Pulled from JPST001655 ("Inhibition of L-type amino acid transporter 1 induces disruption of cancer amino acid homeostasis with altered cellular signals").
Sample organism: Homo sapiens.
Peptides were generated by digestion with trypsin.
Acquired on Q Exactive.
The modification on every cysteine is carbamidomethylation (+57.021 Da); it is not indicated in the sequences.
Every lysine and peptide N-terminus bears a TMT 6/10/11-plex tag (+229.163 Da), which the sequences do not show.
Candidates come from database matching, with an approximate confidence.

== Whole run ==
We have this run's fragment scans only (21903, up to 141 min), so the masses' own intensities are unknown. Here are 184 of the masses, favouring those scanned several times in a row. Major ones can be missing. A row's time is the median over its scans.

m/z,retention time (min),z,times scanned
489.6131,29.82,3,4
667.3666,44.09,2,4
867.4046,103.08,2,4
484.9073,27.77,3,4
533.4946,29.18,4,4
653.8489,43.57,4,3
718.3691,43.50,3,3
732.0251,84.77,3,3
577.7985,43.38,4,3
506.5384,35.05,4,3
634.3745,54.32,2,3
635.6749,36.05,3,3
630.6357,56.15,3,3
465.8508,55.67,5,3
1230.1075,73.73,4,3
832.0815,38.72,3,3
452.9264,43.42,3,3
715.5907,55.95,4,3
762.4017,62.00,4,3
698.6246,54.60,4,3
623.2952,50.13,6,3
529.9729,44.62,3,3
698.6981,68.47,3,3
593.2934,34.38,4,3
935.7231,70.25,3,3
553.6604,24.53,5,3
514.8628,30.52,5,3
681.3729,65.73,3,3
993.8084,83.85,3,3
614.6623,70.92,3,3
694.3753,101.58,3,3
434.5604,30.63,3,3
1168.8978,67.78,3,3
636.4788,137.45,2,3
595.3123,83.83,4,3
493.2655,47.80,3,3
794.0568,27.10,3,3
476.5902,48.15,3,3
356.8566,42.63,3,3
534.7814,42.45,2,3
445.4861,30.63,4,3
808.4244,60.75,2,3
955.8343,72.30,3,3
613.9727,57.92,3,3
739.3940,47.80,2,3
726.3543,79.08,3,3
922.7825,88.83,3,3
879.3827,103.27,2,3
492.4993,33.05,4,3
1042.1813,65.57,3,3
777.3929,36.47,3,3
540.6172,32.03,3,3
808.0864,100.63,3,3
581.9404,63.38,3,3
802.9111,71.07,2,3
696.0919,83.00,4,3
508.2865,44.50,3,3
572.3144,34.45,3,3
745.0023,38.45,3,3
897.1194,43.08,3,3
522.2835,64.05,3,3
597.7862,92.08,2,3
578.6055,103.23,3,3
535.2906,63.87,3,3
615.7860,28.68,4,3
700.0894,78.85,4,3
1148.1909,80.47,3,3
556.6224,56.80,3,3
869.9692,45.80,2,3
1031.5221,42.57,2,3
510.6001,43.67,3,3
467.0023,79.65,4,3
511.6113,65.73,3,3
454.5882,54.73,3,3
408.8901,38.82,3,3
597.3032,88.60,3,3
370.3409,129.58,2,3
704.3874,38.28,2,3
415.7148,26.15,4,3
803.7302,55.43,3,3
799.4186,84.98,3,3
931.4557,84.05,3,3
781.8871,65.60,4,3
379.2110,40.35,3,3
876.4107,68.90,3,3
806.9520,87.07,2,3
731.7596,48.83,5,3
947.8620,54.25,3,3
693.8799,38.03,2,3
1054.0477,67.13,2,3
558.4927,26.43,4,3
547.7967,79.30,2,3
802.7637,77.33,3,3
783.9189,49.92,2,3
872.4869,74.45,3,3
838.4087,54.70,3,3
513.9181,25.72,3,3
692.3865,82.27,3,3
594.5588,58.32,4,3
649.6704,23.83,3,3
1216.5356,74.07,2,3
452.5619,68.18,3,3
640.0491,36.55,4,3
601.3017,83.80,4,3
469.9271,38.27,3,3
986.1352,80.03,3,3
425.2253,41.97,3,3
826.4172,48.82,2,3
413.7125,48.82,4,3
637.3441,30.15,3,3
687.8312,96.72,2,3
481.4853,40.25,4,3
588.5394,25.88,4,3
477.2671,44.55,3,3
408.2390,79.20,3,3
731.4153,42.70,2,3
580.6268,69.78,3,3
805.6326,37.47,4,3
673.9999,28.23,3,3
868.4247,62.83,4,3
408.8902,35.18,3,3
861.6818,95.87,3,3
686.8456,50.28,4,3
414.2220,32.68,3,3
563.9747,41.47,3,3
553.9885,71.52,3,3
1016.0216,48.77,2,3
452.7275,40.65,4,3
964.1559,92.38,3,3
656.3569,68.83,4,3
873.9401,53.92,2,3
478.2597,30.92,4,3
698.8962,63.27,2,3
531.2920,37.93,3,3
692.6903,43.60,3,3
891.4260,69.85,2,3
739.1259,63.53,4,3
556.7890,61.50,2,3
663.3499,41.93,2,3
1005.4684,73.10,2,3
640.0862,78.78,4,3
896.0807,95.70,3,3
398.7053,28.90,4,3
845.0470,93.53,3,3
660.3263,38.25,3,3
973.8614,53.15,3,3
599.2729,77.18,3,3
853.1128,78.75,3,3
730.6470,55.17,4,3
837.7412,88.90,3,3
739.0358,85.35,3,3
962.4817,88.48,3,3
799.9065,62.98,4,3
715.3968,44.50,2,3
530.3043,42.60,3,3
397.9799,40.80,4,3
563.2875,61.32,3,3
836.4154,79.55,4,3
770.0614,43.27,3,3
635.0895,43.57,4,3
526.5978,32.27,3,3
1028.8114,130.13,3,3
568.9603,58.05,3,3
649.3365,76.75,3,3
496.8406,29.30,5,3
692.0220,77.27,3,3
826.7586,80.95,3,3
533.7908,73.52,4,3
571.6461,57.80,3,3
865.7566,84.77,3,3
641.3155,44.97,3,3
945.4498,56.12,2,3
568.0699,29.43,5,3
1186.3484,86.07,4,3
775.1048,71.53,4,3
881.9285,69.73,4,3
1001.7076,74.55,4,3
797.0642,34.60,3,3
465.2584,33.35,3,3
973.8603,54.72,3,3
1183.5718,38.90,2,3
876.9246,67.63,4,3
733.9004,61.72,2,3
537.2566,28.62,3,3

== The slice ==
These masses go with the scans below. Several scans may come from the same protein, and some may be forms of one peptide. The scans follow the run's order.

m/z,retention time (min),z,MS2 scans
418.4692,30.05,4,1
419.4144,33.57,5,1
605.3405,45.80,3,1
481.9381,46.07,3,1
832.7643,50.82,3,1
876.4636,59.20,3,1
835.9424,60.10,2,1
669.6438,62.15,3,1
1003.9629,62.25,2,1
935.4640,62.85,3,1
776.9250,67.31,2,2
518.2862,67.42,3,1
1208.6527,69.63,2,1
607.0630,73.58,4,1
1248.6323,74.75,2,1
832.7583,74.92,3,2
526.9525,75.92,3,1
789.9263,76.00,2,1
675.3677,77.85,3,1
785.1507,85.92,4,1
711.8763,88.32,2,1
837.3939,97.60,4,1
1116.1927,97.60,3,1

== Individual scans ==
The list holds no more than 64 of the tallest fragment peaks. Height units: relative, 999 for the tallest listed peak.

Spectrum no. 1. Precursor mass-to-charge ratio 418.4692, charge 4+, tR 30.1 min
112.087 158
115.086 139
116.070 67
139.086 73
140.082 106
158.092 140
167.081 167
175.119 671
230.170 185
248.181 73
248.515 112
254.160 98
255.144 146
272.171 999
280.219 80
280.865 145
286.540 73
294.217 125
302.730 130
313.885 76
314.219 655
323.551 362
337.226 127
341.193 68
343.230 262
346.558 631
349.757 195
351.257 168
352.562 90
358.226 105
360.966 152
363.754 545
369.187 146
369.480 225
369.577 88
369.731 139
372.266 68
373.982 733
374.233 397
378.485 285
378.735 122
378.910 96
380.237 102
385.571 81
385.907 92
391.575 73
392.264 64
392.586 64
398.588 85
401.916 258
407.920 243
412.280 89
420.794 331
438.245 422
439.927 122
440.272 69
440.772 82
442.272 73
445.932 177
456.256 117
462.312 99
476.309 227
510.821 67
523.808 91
Putative IDs: {"KRPQS[+79.9663]PS[+79.9663]PR": "confident"}
Peak labels: 272.171 -> y2; 175.119 -> y1; 363.754 -> b2-NH3^2; 438.245 -> y4-H3PO4; 323.551 -> b4^3; 420.794 -> b3^2; 476.309 -> b4-NH3^2; 230.170 -> tag ion; 112.087 -> R-NH3 immonium; 255.144 -> y2-NH3; 280.865 -> b3^3; 158.092 -> y1-NH3; 294.217 -> b1^2; 248.515 -> b2^3; 254.160 -> y2-H2O; 412.280 -> b3-NH3^2; 372.266 -> b2^2; 341.193 -> y3-H3PO4

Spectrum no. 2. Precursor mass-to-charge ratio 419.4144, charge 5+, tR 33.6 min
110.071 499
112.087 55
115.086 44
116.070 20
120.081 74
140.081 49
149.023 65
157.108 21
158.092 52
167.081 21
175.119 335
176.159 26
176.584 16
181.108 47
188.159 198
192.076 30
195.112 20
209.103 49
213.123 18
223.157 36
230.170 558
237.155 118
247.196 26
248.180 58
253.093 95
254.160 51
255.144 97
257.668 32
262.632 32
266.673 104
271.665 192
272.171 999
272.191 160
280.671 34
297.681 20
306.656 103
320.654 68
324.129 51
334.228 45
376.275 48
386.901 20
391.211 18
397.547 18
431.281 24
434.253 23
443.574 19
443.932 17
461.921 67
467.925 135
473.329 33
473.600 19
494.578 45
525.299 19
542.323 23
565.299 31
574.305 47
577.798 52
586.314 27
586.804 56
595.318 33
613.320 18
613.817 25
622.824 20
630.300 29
Putative IDs: no reliable match

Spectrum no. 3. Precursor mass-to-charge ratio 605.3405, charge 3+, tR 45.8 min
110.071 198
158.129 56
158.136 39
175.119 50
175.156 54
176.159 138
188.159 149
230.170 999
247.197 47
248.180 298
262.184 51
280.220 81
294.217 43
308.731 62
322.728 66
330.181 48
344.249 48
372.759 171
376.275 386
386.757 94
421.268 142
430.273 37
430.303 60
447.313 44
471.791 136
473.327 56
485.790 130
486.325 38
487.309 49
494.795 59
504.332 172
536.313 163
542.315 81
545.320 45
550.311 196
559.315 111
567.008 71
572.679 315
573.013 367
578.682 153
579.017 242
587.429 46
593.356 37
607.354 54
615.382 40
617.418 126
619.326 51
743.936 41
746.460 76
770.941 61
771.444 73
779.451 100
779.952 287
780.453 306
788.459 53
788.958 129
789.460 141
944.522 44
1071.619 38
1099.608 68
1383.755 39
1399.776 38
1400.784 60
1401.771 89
Putative IDs: {"KGQS[+79.9663]EEIQK": "confident"}
Peak labels: 230.170 -> tag ion; 376.275 -> y1; 573.013 -> precursor-H3PO4^3+i; 572.679 -> precursor-H3PO4^3; 550.311 -> b6-H3PO4^2; 504.332 -> y2; 421.268 -> b4-H3PO4^2; 485.790 -> b5-H3PO4^2; 617.418 -> y3; 386.757 -> b3^2; 746.460 -> y4; 1099.608 -> b6-H3PO4; 322.728 -> b2^2; 487.309 -> y2-NH3; 587.429 -> b1; 944.522 -> y6-H3PO4; 294.217 -> b1^2; 486.325 -> y2-H2O

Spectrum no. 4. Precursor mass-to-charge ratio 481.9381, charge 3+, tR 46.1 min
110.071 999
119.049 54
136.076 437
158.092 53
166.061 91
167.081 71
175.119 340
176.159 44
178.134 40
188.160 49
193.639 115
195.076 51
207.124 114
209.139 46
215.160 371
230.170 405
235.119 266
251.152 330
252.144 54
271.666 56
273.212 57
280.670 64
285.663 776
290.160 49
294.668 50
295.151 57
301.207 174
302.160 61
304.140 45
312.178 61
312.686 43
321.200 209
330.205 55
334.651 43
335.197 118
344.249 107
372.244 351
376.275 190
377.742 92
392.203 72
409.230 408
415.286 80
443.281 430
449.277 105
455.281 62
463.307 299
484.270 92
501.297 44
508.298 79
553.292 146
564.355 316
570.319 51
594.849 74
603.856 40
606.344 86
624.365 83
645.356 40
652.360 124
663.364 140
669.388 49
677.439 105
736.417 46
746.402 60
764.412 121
Putative IDs: {"RDS[+79.9663]VLTSK": "confident"}
Peak labels: 285.663 -> b3-H3PO4^2; 230.170 -> tag ion; 251.152 -> b2^2; 564.355 -> y3; 463.307 -> y2; 376.275 -> y1; 335.197 -> b4-H3PO4^2; 193.639 -> b1^2; 449.277 -> precursor-H3PO4^3; 677.439 -> y4; 484.270 -> b2-NH3; 570.319 -> b3-H3PO4; 669.388 -> b4-H3PO4; 501.297 -> b2; 334.651 -> b3^2

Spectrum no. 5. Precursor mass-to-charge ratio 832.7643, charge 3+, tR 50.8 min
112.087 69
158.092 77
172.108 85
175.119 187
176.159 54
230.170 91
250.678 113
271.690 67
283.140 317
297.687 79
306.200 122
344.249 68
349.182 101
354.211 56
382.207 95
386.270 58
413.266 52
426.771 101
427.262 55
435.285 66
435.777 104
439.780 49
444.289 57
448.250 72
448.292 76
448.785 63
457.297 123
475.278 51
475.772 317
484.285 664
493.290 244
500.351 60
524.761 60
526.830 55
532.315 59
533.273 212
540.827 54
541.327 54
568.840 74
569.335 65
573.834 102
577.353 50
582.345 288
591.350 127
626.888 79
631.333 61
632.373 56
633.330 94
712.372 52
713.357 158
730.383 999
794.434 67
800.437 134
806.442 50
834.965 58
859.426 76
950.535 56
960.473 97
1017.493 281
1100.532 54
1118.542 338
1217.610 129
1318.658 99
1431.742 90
Putative IDs: {"RRS[+79.9663]IQDLTVTGTEPGQVSSR": "confident"}
Peak labels: 730.383 -> y7; 484.285 -> b6-H3PO4^2; 1118.542 -> y11; 283.140 -> PGQ internal; 1017.493 -> y10; 533.273 -> b6^2; 175.119 -> y1; 713.357 -> y7-NH3; 1217.610 -> y12; 591.350 -> b8-H3PO4^2; 306.200 -> b3-H3PO4^2; 349.182 -> y3; 426.771 -> b5-H3PO4^2; 1318.658 -> y13; 960.473 -> y9; 382.207 -> PGQV internal; 633.330 -> y6; 230.170 -> tag ion; 1431.742 -> y14; 158.092 -> y1-NH3; 859.426 -> y8; 448.250 -> y4; 112.087 -> R-NH3 immonium; 271.690 -> b2^2; 631.333 -> b8-H2O^2; 524.761 -> b6-NH3^2; 386.270 -> b1; 834.965 -> b13-H3PO4^2; 1100.532 -> y11-H2O; 541.327 -> b7-H3PO4^2+i; 540.827 -> b7-H3PO4^2; 712.372 -> y7-H2O

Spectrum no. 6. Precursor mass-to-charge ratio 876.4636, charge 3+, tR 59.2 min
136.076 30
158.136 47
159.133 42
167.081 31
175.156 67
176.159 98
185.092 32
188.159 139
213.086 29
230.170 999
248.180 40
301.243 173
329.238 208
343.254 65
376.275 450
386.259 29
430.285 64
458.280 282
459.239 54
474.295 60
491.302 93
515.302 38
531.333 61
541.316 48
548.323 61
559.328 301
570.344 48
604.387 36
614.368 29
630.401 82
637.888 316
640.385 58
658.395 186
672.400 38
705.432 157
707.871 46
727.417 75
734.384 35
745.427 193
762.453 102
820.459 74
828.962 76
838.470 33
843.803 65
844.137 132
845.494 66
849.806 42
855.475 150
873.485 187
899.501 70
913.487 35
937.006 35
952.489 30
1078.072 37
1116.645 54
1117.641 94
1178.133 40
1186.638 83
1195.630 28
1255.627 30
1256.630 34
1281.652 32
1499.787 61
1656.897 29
Putative IDs: {"VETVSQPSES[+79.9663]PKDTIDK": "confident"}
Peak labels: 230.170 -> tag ion; 376.275 -> y1; 637.888 -> y7^2; 559.328 -> b3; 458.280 -> b2; 329.238 -> b1; 745.427 -> b5; 873.485 -> b6; 658.395 -> b4; 301.243 -> a1; 705.432 -> y4; 855.475 -> b6-H2O; 844.137 -> precursor-H3PO4^3+i; 491.302 -> y2; 630.401 -> a4; 828.962 -> y11-H3PO4^2; 727.417 -> b5-H2O; 820.459 -> y5; 899.501 -> PKDTID internal; 845.494 -> a6; 843.803 -> precursor-H3PO4^3; 430.285 -> a2; 531.333 -> a3; 640.385 -> b4-H2O; 541.316 -> b3-H2O; 570.344 -> PKD internal; 672.400 -> y8-H3PO4^2; 604.387 -> y3; 1256.630 -> b10-H3PO4+i; 185.092 -> PS internal; 167.081 -> PS-H2O internal; 1255.627 -> b10-H3PO4

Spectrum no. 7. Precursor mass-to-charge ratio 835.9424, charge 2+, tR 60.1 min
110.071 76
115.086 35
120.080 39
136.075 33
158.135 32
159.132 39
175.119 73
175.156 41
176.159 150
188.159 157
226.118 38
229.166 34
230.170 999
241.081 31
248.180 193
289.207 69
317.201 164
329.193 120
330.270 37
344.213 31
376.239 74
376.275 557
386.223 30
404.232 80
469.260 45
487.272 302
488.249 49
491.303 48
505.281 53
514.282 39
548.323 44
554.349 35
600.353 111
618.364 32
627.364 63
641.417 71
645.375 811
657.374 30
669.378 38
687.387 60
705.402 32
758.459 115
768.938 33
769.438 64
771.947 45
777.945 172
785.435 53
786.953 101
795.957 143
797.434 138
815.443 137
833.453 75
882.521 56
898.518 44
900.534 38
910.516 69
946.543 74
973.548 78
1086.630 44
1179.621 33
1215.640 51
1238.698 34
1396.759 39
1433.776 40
Putative IDs: {"SSTLS[+79.9663]QLPGDK": "confident"}
Peak labels: 230.170 -> tag ion; 645.375 -> y4; 376.275 -> y1; 487.272 -> b3-H2O; 317.201 -> b1; 815.443 -> b6-H3PO4; 758.459 -> y5; 600.353 -> b4-H2O; 786.953 -> precursor-H3PO4^2; 404.232 -> b2; 376.239 -> a2; 289.207 -> a1; 627.364 -> y4-H2O; 687.387 -> b5-H3PO4; 505.281 -> b3; 491.303 -> y2; 548.323 -> y3; 618.364 -> b4; 386.223 -> b2-H2O

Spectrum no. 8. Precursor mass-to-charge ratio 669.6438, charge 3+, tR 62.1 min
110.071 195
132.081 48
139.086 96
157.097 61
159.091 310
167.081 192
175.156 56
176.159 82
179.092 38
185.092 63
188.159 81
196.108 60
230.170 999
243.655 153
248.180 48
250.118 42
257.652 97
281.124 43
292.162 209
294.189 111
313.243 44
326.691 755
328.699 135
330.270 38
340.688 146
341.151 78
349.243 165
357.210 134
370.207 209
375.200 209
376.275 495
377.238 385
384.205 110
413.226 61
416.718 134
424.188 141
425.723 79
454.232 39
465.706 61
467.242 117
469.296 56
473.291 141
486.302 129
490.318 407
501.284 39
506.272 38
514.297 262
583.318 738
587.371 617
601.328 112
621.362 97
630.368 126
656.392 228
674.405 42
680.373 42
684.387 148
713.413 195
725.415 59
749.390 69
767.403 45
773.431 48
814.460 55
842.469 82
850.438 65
Putative IDs: {"FHS[+79.9663]PSTTWS[+79.9663]PNK": "fairly confident", "FHS[+79.9663]PSTT[+79.9663]WSPNK": "doubtful"}
Peak labels (first sequence): 230.170 -> tag ion; 583.318 -> b3-H3PO4; 587.371 -> y3; 376.275 -> y1; 490.318 -> y2; 377.238 -> b1; 159.091 -> W immonium; 514.297 -> b2; 656.392 -> y4-H3PO4; 292.162 -> b3-H3PO4^2; 110.071 -> H immonium; 167.081 -> PS-H2O internal; 349.243 -> a1; 340.688 -> b4-H3PO4^2; 424.188 -> b5-H2O^2; 473.291 -> y2-NH3; 328.699 -> y4-H3PO4^2; 486.302 -> a2; 294.189 -> y3^2; 384.205 -> b5-H3PO4^2; 257.652 -> b2^2; 842.469 -> y5-H3PO4; 341.151 -> b3^2; 185.092 -> PS internal; 157.097 -> PS-CO internal; 767.403 -> b5-H3PO4; 680.373 -> b4-H3PO4

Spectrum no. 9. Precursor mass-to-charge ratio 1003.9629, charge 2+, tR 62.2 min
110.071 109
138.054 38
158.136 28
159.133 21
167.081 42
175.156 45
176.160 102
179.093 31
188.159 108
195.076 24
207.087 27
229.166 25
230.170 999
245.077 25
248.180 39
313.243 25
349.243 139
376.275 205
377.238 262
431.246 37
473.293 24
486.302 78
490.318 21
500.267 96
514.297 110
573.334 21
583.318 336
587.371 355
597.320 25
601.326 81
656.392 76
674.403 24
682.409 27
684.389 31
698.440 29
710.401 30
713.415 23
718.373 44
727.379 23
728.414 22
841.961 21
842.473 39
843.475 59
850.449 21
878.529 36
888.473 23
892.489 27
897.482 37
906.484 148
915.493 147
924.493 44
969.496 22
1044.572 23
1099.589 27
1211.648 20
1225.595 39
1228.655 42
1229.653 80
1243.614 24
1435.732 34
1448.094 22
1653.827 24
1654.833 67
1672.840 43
Same neutral mass as scan 8, in a different charge state and at about the same time. Recurring here: scan 8's b1, b2, y1, y2 and y3.
Putative IDs: {"FHS[+79.9663]PSTTWS[+79.9663]PNK": "fairly confident", "FHSPS[+79.9663]TTWS[+79.9663]PNK": "doubtful"}
Peak labels (first sequence): 230.170 -> tag ion; 587.371 -> y3; 583.318 -> b3-H3PO4; 377.238 -> b1; 376.275 -> y1; 349.243 -> a1; 514.297 -> b2; 110.071 -> H immonium; 486.302 -> a2; 656.392 -> y4-H3PO4; 1228.655 -> y9-H3PO4; 842.473 -> y5-H3PO4; 473.293 -> y2-NH3; 1044.572 -> y7-H3PO4; 969.496 -> b7-H3PO4; 490.318 -> y2

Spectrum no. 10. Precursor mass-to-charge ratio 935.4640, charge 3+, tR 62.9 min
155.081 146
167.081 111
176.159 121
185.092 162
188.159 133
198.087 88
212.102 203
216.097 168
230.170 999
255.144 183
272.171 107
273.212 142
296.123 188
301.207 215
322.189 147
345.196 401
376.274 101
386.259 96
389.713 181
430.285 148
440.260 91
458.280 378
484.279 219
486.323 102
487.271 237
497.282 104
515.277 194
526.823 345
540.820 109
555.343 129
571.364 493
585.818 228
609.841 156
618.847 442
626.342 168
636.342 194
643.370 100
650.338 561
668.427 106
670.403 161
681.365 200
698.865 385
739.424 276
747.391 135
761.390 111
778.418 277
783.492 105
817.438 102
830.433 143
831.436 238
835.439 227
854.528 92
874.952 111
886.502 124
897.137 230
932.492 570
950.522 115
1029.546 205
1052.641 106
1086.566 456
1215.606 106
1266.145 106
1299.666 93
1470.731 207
Putative IDs: {"AADRLPNLSS[+79.9663]PSAEGPPGPPSGPAPR": "leaning", "AADRLPNLS[+79.9663]SPSAEGPPGPPSGPAPR": "doubtful"}
Peak labels (first sequence): 230.170 -> tag ion; 932.492 -> y10; 1086.566 -> y12; 618.847 -> b10-H3PO4^2; 778.418 -> y8; 739.424 -> b5-NH3; 487.271 -> b3; 835.439 -> y9; 484.279 -> b7^2; 301.207 -> b1; 1470.731 -> y16; 1029.546 -> y11; 212.102 -> PN internal; 681.365 -> y7; 515.277 -> y11^2; 255.144 -> y2-NH3; 389.713 -> y8^2; 626.342 -> b4-NH3; 185.092 -> PS internal; 322.189 -> b4^2; 155.081 -> GP internal; 273.212 -> a1; 950.522 -> b7-NH3; 167.081 -> PS-H2O internal; 761.390 -> y8-NH3; 540.820 -> b8^2; 272.171 -> y2; 1215.606 -> y13; 497.282 -> y5; 643.370 -> b4; 440.260 -> y4

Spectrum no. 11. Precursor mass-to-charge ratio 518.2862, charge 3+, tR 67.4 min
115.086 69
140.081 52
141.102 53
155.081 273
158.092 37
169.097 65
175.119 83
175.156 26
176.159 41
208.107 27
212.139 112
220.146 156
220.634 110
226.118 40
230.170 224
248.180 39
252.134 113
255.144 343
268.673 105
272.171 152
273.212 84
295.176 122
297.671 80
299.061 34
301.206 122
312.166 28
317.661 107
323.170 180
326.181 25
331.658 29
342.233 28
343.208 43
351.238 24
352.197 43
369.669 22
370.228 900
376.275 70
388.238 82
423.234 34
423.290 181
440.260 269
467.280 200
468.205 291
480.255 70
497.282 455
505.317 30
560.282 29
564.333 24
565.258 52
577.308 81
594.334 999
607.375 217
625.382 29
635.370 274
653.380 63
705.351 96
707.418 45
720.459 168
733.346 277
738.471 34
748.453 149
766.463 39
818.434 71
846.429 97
Putative IDs: {"AS[+79.9663]PPALLPGPAPR": "confident"}
Peak labels: 594.334 -> y6; 370.228 -> b2-H3PO4; 497.282 -> y5; 255.144 -> y2-NH3; 468.205 -> b2; 733.346 -> b5; 635.370 -> b5-H3PO4; 155.081 -> PG internal; 440.260 -> y4; 230.170 -> tag ion; 467.280 -> b3-H3PO4; 323.170 -> PGPA internal; 272.171 -> y2; 748.453 -> b6-H3PO4; 301.206 -> b1; 252.134 -> PGP internal; 220.634 -> y4^2; 846.429 -> b6; 705.351 -> a5; 273.212 -> a1; 175.119 -> y1; 577.308 -> y6-NH3; 297.671 -> y6^2; 818.434 -> a6; 480.255 -> y5-NH3; 169.097 -> PA internal; 141.102 -> PA-CO internal; 565.258 -> b3; 707.418 -> y7; 343.208 -> y3; 226.118 -> GPA internal; 158.092 -> y1-NH3; 423.234 -> y4-NH3; 326.181 -> y3-NH3; 564.333 -> b4-H3PO4

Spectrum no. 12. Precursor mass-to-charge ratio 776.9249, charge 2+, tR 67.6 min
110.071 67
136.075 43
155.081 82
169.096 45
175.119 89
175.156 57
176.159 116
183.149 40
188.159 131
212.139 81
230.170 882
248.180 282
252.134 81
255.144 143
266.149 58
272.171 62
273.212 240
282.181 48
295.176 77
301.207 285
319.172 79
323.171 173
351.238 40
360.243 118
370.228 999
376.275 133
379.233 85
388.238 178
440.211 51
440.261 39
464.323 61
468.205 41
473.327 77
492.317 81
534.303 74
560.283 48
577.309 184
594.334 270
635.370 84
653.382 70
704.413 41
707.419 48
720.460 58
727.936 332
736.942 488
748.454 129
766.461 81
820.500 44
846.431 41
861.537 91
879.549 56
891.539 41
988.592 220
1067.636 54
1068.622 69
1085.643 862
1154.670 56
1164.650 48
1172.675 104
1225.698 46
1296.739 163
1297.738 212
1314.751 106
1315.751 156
Same neutral mass as scan 11, at another charge and at about the same time. Shared peaks include that scan's b1, b2, b6, y1, y2, y4, y6 and y7.
Putative IDs: {"AS[+79.9663]PPALLPGPAPR": "confident"}
Peak labels: 370.228 -> b2-H3PO4; 230.170 -> tag ion; 1085.643 -> y11; 727.936 -> precursor-H3PO4^2; 301.207 -> b1; 594.334 -> y6; 273.212 -> a1; 988.592 -> y10; 577.309 -> y6-NH3; 323.171 -> PGPA internal; 255.144 -> y2-NH3; 748.454 -> b6-H3PO4; 861.537 -> b7-H3PO4; 175.119 -> y1; 379.233 -> PPAL internal; 635.370 -> b5-H3PO4; 155.081 -> PG internal; 492.317 -> PPALL internal; 252.134 -> PGP internal; 1068.622 -> y11-NH3; 272.171 -> y2; 266.149 -> PPA internal; 1154.670 -> y12-H3PO4; 440.211 -> a2; 282.181 -> PAL internal; 707.419 -> y7; 169.096 -> PA internal; 820.500 -> y8; 468.205 -> b2; 846.431 -> b6; 891.539 -> y9; 440.261 -> y4

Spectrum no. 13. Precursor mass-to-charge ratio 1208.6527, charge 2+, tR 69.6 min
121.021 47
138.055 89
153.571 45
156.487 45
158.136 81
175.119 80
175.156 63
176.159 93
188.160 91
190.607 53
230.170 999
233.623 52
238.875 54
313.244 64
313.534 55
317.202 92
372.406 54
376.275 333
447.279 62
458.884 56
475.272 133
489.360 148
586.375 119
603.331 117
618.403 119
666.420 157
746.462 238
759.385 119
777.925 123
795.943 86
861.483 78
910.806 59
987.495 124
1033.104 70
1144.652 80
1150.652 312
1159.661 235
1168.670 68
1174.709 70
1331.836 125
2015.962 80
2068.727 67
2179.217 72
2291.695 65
Putative IDs: {"SASQS[+79.9663]SLDKLDQELK": "tentative", "SASQSS[+79.9663]LDKLDQELK": "tentative"}
Peak labels (first sequence): 230.170 -> tag ion; 376.275 -> y1; 746.462 -> y4; 1159.661 -> precursor-H3PO4^2; 666.420 -> y7^2; 489.360 -> y2; 475.272 -> b3; 1331.836 -> y7; 987.495 -> b8-H3PO4; 586.375 -> LDK internal; 759.385 -> b6-H3PO4; 618.403 -> y3; 603.331 -> b4; 317.202 -> b1; 861.483 -> y5; 447.279 -> a3

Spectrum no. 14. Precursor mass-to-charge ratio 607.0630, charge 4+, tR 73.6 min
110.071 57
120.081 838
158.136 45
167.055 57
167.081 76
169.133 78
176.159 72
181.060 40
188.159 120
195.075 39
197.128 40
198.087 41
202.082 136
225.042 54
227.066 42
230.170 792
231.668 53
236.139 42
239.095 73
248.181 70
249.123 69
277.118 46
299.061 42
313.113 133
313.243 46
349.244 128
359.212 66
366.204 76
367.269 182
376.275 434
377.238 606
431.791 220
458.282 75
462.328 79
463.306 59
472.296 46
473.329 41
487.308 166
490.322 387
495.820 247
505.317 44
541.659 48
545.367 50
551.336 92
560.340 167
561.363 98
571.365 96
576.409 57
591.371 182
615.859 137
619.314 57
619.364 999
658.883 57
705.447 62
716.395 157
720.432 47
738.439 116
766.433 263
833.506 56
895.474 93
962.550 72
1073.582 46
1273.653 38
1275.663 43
Putative IDs: {"FIEFEDS[+79.9663]QEQEKK isolated at M+1": "confident"}
Peak labels: 619.364 -> b3; 120.081 -> F immonium; 230.170 -> tag ion; 377.238 -> b1; 376.275 -> y1; 490.322 -> b2; 766.433 -> b4; 495.820 -> y4^2; 431.791 -> y3^2; 367.269 -> y2^2; 591.371 -> a3; 560.340 -> y5^2; 487.308 -> y4-NH3^2; 716.395 -> y8-H3PO4^2; 615.859 -> y6-NH3^2; 349.244 -> a1; 738.439 -> a4; 895.474 -> b5; 551.336 -> y5-H2O^2; 462.328 -> a2; 249.123 -> EF-CO internal; 658.883 -> y7-H3PO4^2; 277.118 -> EF internal

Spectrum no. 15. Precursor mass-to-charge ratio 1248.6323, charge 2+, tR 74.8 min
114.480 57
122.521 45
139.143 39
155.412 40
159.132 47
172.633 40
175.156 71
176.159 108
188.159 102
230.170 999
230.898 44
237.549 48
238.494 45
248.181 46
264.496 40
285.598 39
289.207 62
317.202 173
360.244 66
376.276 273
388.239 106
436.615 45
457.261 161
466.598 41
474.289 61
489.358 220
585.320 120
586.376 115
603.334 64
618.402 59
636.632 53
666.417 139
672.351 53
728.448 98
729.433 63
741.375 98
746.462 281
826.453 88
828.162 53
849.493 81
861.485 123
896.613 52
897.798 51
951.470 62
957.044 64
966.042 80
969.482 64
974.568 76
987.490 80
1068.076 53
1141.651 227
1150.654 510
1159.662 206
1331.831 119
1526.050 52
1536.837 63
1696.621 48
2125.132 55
Putative IDs: {"SASQS[+79.9663]S[+79.9663]LDKLDQELK": "leaning", "SAS[+79.9663]QSS[+79.9663]LDKLDQELK": "doubtful"}
Peak labels (first sequence): 230.170 -> tag ion; 746.462 -> y4; 376.276 -> y1; 489.358 -> y2; 317.202 -> b1; 457.261 -> b3-H2O; 666.417 -> y7^2; 861.485 -> y5; 585.320 -> b4-H2O; 1331.831 -> y7; 586.376 -> LDK internal; 388.239 -> b2; 728.448 -> y4-H2O; 974.568 -> y6; 360.244 -> a2; 603.334 -> b4; 729.433 -> y4-NH3; 289.207 -> a1; 618.402 -> y3; 672.351 -> b5-H3PO4

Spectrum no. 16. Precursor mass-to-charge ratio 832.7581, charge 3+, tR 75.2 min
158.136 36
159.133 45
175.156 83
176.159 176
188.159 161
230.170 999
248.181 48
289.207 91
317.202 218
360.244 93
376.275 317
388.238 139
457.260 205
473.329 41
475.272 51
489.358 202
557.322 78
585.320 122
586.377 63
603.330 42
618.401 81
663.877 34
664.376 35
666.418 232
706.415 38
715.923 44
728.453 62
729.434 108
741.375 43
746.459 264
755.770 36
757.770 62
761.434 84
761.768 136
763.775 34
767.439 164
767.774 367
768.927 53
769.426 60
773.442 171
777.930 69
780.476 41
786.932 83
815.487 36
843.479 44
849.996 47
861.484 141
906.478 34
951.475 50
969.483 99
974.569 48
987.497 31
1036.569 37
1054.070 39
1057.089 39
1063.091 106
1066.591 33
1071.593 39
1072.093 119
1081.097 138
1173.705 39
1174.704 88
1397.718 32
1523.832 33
Putative IDs: {"SASQS[+79.9663]S[+79.9663]LDKLDQELK": "confident"}
Peak labels: 230.170 -> tag ion; 376.275 -> y1; 746.459 -> y4; 666.418 -> y7^2; 317.202 -> b1; 457.260 -> b3-H2O; 489.358 -> y2; 861.484 -> y5; 388.238 -> b2; 585.320 -> b4-H2O; 729.434 -> y4-NH3; 360.244 -> a2; 289.207 -> a1; 618.401 -> y3; 586.377 -> LDK internal; 728.453 -> y4-H2O; 475.272 -> b3; 974.569 -> y6; 843.479 -> y5-H2O; 603.330 -> b4; 780.476 -> y9^2

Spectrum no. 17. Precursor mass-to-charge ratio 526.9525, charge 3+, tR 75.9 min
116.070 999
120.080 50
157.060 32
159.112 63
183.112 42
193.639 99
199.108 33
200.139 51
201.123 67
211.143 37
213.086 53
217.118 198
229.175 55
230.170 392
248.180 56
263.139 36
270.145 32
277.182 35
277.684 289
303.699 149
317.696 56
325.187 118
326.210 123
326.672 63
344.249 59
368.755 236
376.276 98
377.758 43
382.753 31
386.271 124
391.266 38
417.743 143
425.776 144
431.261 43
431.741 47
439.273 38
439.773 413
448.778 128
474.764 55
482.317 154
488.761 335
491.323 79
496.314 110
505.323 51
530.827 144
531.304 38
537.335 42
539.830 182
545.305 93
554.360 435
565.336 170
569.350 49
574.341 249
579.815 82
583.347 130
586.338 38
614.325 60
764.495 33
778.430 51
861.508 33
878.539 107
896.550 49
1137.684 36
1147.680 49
Putative IDs: {"RVS[+79.9663]PLNLSSVTP": "confident"}
Peak labels: 116.070 -> y1; 554.360 -> b3-H3PO4; 439.773 -> b6-H3PO4^2; 230.170 -> tag ion; 488.761 -> b6^2; 277.684 -> b3-H3PO4^2; 217.118 -> y2; 539.830 -> b8-H3PO4^2; 583.347 -> b9-H3PO4^2; 386.271 -> b1; 326.210 -> b4-H3PO4^2; 325.187 -> PLN internal; 496.314 -> b7-H3PO4^2; 878.539 -> b6-H3PO4; 193.639 -> b1^2; 545.305 -> b7^2; 579.815 -> b8-H2O^2; 201.123 -> LS internal; 326.672 -> b3^2; 431.741 -> b5^2; 183.112 -> LS-H2O internal; 211.143 -> PL internal; 199.108 -> y2-H2O; 764.495 -> b5-H3PO4; 382.753 -> b5-H3PO4^2

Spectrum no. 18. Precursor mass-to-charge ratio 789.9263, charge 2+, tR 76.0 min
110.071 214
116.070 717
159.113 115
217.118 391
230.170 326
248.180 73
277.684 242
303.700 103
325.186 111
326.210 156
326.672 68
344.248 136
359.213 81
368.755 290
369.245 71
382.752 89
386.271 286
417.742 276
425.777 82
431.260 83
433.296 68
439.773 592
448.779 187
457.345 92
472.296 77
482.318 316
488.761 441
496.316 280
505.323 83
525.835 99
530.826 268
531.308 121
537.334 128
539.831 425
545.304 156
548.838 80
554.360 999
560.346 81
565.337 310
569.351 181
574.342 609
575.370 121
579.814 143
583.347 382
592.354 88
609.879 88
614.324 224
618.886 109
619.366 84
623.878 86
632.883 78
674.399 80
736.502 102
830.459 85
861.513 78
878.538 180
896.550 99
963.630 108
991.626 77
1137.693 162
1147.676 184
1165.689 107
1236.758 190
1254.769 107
Same neutral mass as scan 17, at another charge and at about the same time. Recurring here: scan 17's b1, b6^2, b7^2, y1 and y2.
Putative IDs: {"RVS[+79.9663]PLNLSSVTP": "confident"}
Peak labels: 554.360 -> b3-H3PO4; 116.070 -> y1; 439.773 -> b6-H3PO4^2; 488.761 -> b6^2; 539.831 -> b8-H3PO4^2; 217.118 -> y2; 583.347 -> b9-H3PO4^2; 230.170 -> tag ion; 386.271 -> b1; 496.316 -> b7-H3PO4^2; 878.538 -> b6-H3PO4; 545.304 -> b7^2; 579.814 -> b8-H2O^2; 325.186 -> PLN internal; 1165.689 -> b9-H3PO4; 457.345 -> a2; 830.459 -> y8; 632.883 -> b10-H3PO4^2; 991.626 -> b7-H3PO4

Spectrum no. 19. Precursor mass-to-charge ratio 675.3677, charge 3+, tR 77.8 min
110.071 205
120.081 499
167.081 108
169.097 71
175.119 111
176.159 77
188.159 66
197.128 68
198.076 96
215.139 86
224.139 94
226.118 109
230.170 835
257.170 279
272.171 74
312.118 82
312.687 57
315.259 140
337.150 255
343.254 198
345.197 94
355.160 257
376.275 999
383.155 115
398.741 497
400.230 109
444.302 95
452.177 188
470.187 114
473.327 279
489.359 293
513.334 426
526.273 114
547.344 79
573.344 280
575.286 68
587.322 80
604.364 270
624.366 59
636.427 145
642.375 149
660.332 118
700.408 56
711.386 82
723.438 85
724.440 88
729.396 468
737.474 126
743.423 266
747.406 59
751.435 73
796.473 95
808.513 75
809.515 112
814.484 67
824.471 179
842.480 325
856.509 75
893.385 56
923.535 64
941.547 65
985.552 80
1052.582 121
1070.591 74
Putative IDs: {"ITESS[+79.9663]LVEITEHK": "tentative", "ITES[+79.9663]SLVEITEHK": "doubtful"}
Peak labels (first sequence): 376.275 -> y1; 230.170 -> tag ion; 729.396 -> b5-H3PO4; 513.334 -> y2; 842.480 -> b6-H3PO4; 573.344 -> b3; 257.170 -> y2^2; 743.423 -> y4; 110.071 -> H immonium; 343.254 -> b1; 642.375 -> y3; 315.259 -> a1; 444.302 -> b2; 985.552 -> y6; 856.509 -> y5; 1070.591 -> b8-H3PO4; 941.547 -> b7-H3PO4; 624.366 -> y3-H2O; 312.687 -> y3-H2O^2

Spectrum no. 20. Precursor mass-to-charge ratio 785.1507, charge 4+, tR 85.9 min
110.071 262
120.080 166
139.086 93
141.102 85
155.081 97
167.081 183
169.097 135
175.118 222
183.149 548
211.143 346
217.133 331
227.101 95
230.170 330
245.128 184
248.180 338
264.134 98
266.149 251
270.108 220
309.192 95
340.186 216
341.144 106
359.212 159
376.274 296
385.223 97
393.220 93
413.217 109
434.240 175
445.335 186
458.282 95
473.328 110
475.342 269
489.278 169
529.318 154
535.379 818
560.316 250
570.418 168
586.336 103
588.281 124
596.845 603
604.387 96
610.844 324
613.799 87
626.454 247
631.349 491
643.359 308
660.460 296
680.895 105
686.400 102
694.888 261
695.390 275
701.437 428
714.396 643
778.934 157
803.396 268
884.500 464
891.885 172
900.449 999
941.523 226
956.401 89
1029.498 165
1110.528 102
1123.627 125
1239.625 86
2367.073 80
Putative IDs: {"EVAGGAAVGLS[+79.9663]PPAPAPFPLEPGDAATAAAR": "confident"}
Peak labels: 900.449 -> y10; 714.396 -> b6; 631.349 -> y7; 884.500 -> b8; 230.170 -> tag ion; 643.359 -> b5; 803.396 -> y9; 266.149 -> PPA internal; 560.316 -> y6; 941.523 -> b9; 175.118 -> y1; 270.108 -> PGD internal; 340.186 -> PLE internal; 434.240 -> PPAPA internal; 489.278 -> y5; 120.080 -> F immonium; 1029.498 -> y11; 359.212 -> b1; 529.318 -> b3; 1123.627 -> b11-H3PO4; 413.217 -> PAPF internal; 341.144 -> PGDA internal; 586.336 -> b4; 686.400 -> a6; 458.282 -> b2; 1239.625 -> y13

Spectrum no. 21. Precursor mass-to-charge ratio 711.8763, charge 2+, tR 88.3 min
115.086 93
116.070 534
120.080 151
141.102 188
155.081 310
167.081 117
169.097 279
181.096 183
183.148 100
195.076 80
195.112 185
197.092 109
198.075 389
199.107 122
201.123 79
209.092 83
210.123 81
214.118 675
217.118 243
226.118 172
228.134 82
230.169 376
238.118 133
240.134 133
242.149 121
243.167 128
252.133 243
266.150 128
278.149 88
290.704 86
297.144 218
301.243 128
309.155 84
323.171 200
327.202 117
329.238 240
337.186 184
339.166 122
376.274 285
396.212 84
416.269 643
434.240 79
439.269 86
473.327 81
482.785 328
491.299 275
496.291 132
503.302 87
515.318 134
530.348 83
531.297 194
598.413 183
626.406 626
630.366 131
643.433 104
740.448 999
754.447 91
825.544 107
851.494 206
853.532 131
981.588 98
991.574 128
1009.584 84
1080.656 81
Putative IDs: {"VSPLNLSS[+79.9663]VTP": "tentative", "VSPLNLS[+79.9663]SVTP": "tentative", "VSPLNLSSVT[+79.9663]P": "doubtful"}
Peak labels (first sequence): 740.448 -> b5; 416.269 -> b2; 626.406 -> b4; 116.070 -> y1; 230.169 -> tag ion; 217.118 -> y2; 329.238 -> b1; 598.413 -> a4; 853.532 -> b6; 301.243 -> a1; 199.107 -> y2-H2O; 1009.584 -> b8-H3PO4

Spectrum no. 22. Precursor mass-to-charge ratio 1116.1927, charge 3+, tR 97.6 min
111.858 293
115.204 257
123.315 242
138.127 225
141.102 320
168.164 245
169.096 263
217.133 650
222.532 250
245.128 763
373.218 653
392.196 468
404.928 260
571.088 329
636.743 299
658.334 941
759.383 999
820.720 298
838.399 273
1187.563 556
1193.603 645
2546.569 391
Putative IDs: {"NQGETPTTEVPAPFFLPASLS[+79.9663]ANNT[+79.9663]PTR": "doubtful", "NQGETPTTEVPAPFFLPAS[+79.9663]LSANNT[+79.9663]PTR": "doubtful", "NQGETPTTEVPAPFFLPAS[+79.9663]LS[+79.9663]ANNTPTR": "doubtful"}
Peak labels (first sequence): 759.383 -> b5; 658.334 -> b4; 373.218 -> y3; 1187.563 -> b9; 392.196 -> PFF internal

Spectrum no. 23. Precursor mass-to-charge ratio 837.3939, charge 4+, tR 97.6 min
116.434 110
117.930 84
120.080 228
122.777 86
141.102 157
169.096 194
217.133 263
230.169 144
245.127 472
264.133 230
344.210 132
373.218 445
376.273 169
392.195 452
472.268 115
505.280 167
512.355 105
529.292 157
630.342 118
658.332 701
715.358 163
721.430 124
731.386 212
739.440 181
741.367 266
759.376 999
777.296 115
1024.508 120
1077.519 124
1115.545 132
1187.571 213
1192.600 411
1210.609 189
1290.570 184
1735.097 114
Putative IDs: {"NQGETPTTEVPAPFFLPASLS[+79.9663]ANNT[+79.9663]PTR": "tentative", "NQGETPTTEVPAPFFLPAS[+79.9663]LSANNT[+79.9663]PTR": "doubtful", "NQGETPTTEVPAPFFLPAS[+79.9663]LS[+79.9663]ANNTPTR": "doubtful"}
Peak labels (first sequence): 759.376 -> b5; 658.332 -> b4; 245.127 -> PF internal; 392.195 -> PFF internal; 373.218 -> y3; 741.367 -> b5-H2O; 217.133 -> PF-CO internal; 120.080 -> F immonium; 1187.571 -> b9; 731.386 -> a5; 169.096 -> PA internal; 1290.570 -> y12-H3PO4; 505.280 -> PFFL internal; 529.292 -> b3; 141.102 -> PA-CO internal; 230.169 -> tag ion; 344.210 -> b1; 472.268 -> b2

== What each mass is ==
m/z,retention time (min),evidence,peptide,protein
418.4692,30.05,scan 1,KRPQS[+79.9663]PS[+79.9663]PR,SCAF11
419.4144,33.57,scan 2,unknown,-
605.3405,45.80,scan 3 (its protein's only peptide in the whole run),KGQS[+79.9663]EEIQK,RPL24 (rests on one peptide)
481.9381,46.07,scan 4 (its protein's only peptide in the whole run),RDS[+79.9663]VLTSK,DNAJC8 (rests on one peptide)
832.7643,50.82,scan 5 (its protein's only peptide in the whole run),RRS[+79.9663]IQDLTVTGTEPGQVSSR,MAP3K7 (rests on one peptide)
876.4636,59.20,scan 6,VETVSQPSES[+79.9663]PKDTIDK,SCAF11
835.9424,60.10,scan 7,SSTLS[+79.9663]QLPGDK,SPAG9
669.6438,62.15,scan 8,FHS[+79.9663]PSTTWS[+79.9663]PNK (site uncertain),SCAF11
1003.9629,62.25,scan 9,FHS[+79.9663]PSTTWS[+79.9663]PNK (site uncertain),SCAF11
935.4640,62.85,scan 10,AADRLPNLSS[+79.9663]PSAEGPPGPPSGPAPR (site uncertain),TOM1
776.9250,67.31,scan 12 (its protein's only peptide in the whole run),AS[+79.9663]PPALLPGPAPR,SOWAHB (rests on one peptide)
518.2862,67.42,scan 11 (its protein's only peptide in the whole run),AS[+79.9663]PPALLPGPAPR,SOWAHB (rests on one peptide)
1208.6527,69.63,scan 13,SASQS[+79.9663]SLDKLDQELK (site uncertain),SPAG9
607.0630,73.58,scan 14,FIEFEDS[+79.9663]QEQEKK isolated at M+1,SPAG9
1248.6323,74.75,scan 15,SASQS[+79.9663]S[+79.9663]LDKLDQELK (site uncertain),SPAG9
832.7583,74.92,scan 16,SASQS[+79.9663]S[+79.9663]LDKLDQELK,SPAG9
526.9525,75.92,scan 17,RVS[+79.9663]PLNLSSVTP,CDC23
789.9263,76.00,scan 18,RVS[+79.9663]PLNLSSVTP,CDC23
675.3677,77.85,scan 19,ITESS[+79.9663]LVEITEHK (site uncertain),SCAF11
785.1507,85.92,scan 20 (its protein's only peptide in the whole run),EVAGGAAVGLS[+79.9663]PPAPAPFPLEPGDAATAAAR,SIX4 (rests on one peptide)
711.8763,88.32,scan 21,VSPLNLSS[+79.9663]VTP (site uncertain),CDC23
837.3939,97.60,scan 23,NQGETPTTEVPAPFFLPASLS[+79.9663]ANNT[+79.9663]PTR (site uncertain),CDC23
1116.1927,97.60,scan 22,NQGETPTTEVPAPFFLPASLS[+79.9663]ANNT[+79.9663]PTR (only a guess),"CDC23, if the peptide is right"

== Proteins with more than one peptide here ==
- Scans 1, 6, 8, 9 and 19: 4 peptides of Protein SCAF11 (SCAF11, Q99590). These scans cover residues 584-596, 767-783, 794-805 and 812-820 of its 1463 residues.
- Scans 7, 13, 14, 15 and 16: 3 peptides of C-Jun-amino-terminal kinase-interacting protein 4 (SPAG9, O60271). These scans cover residues 103-115, 593-603 and 728-742 of its 1321 residues.
- Scans 17, 18, 21 and 23: 3 peptides of Cell division cycle protein 23 homolog (CDC23, Q9UJX2). These scans cover residues 558-597 of its 597 residues. Scan 22 may belong here too.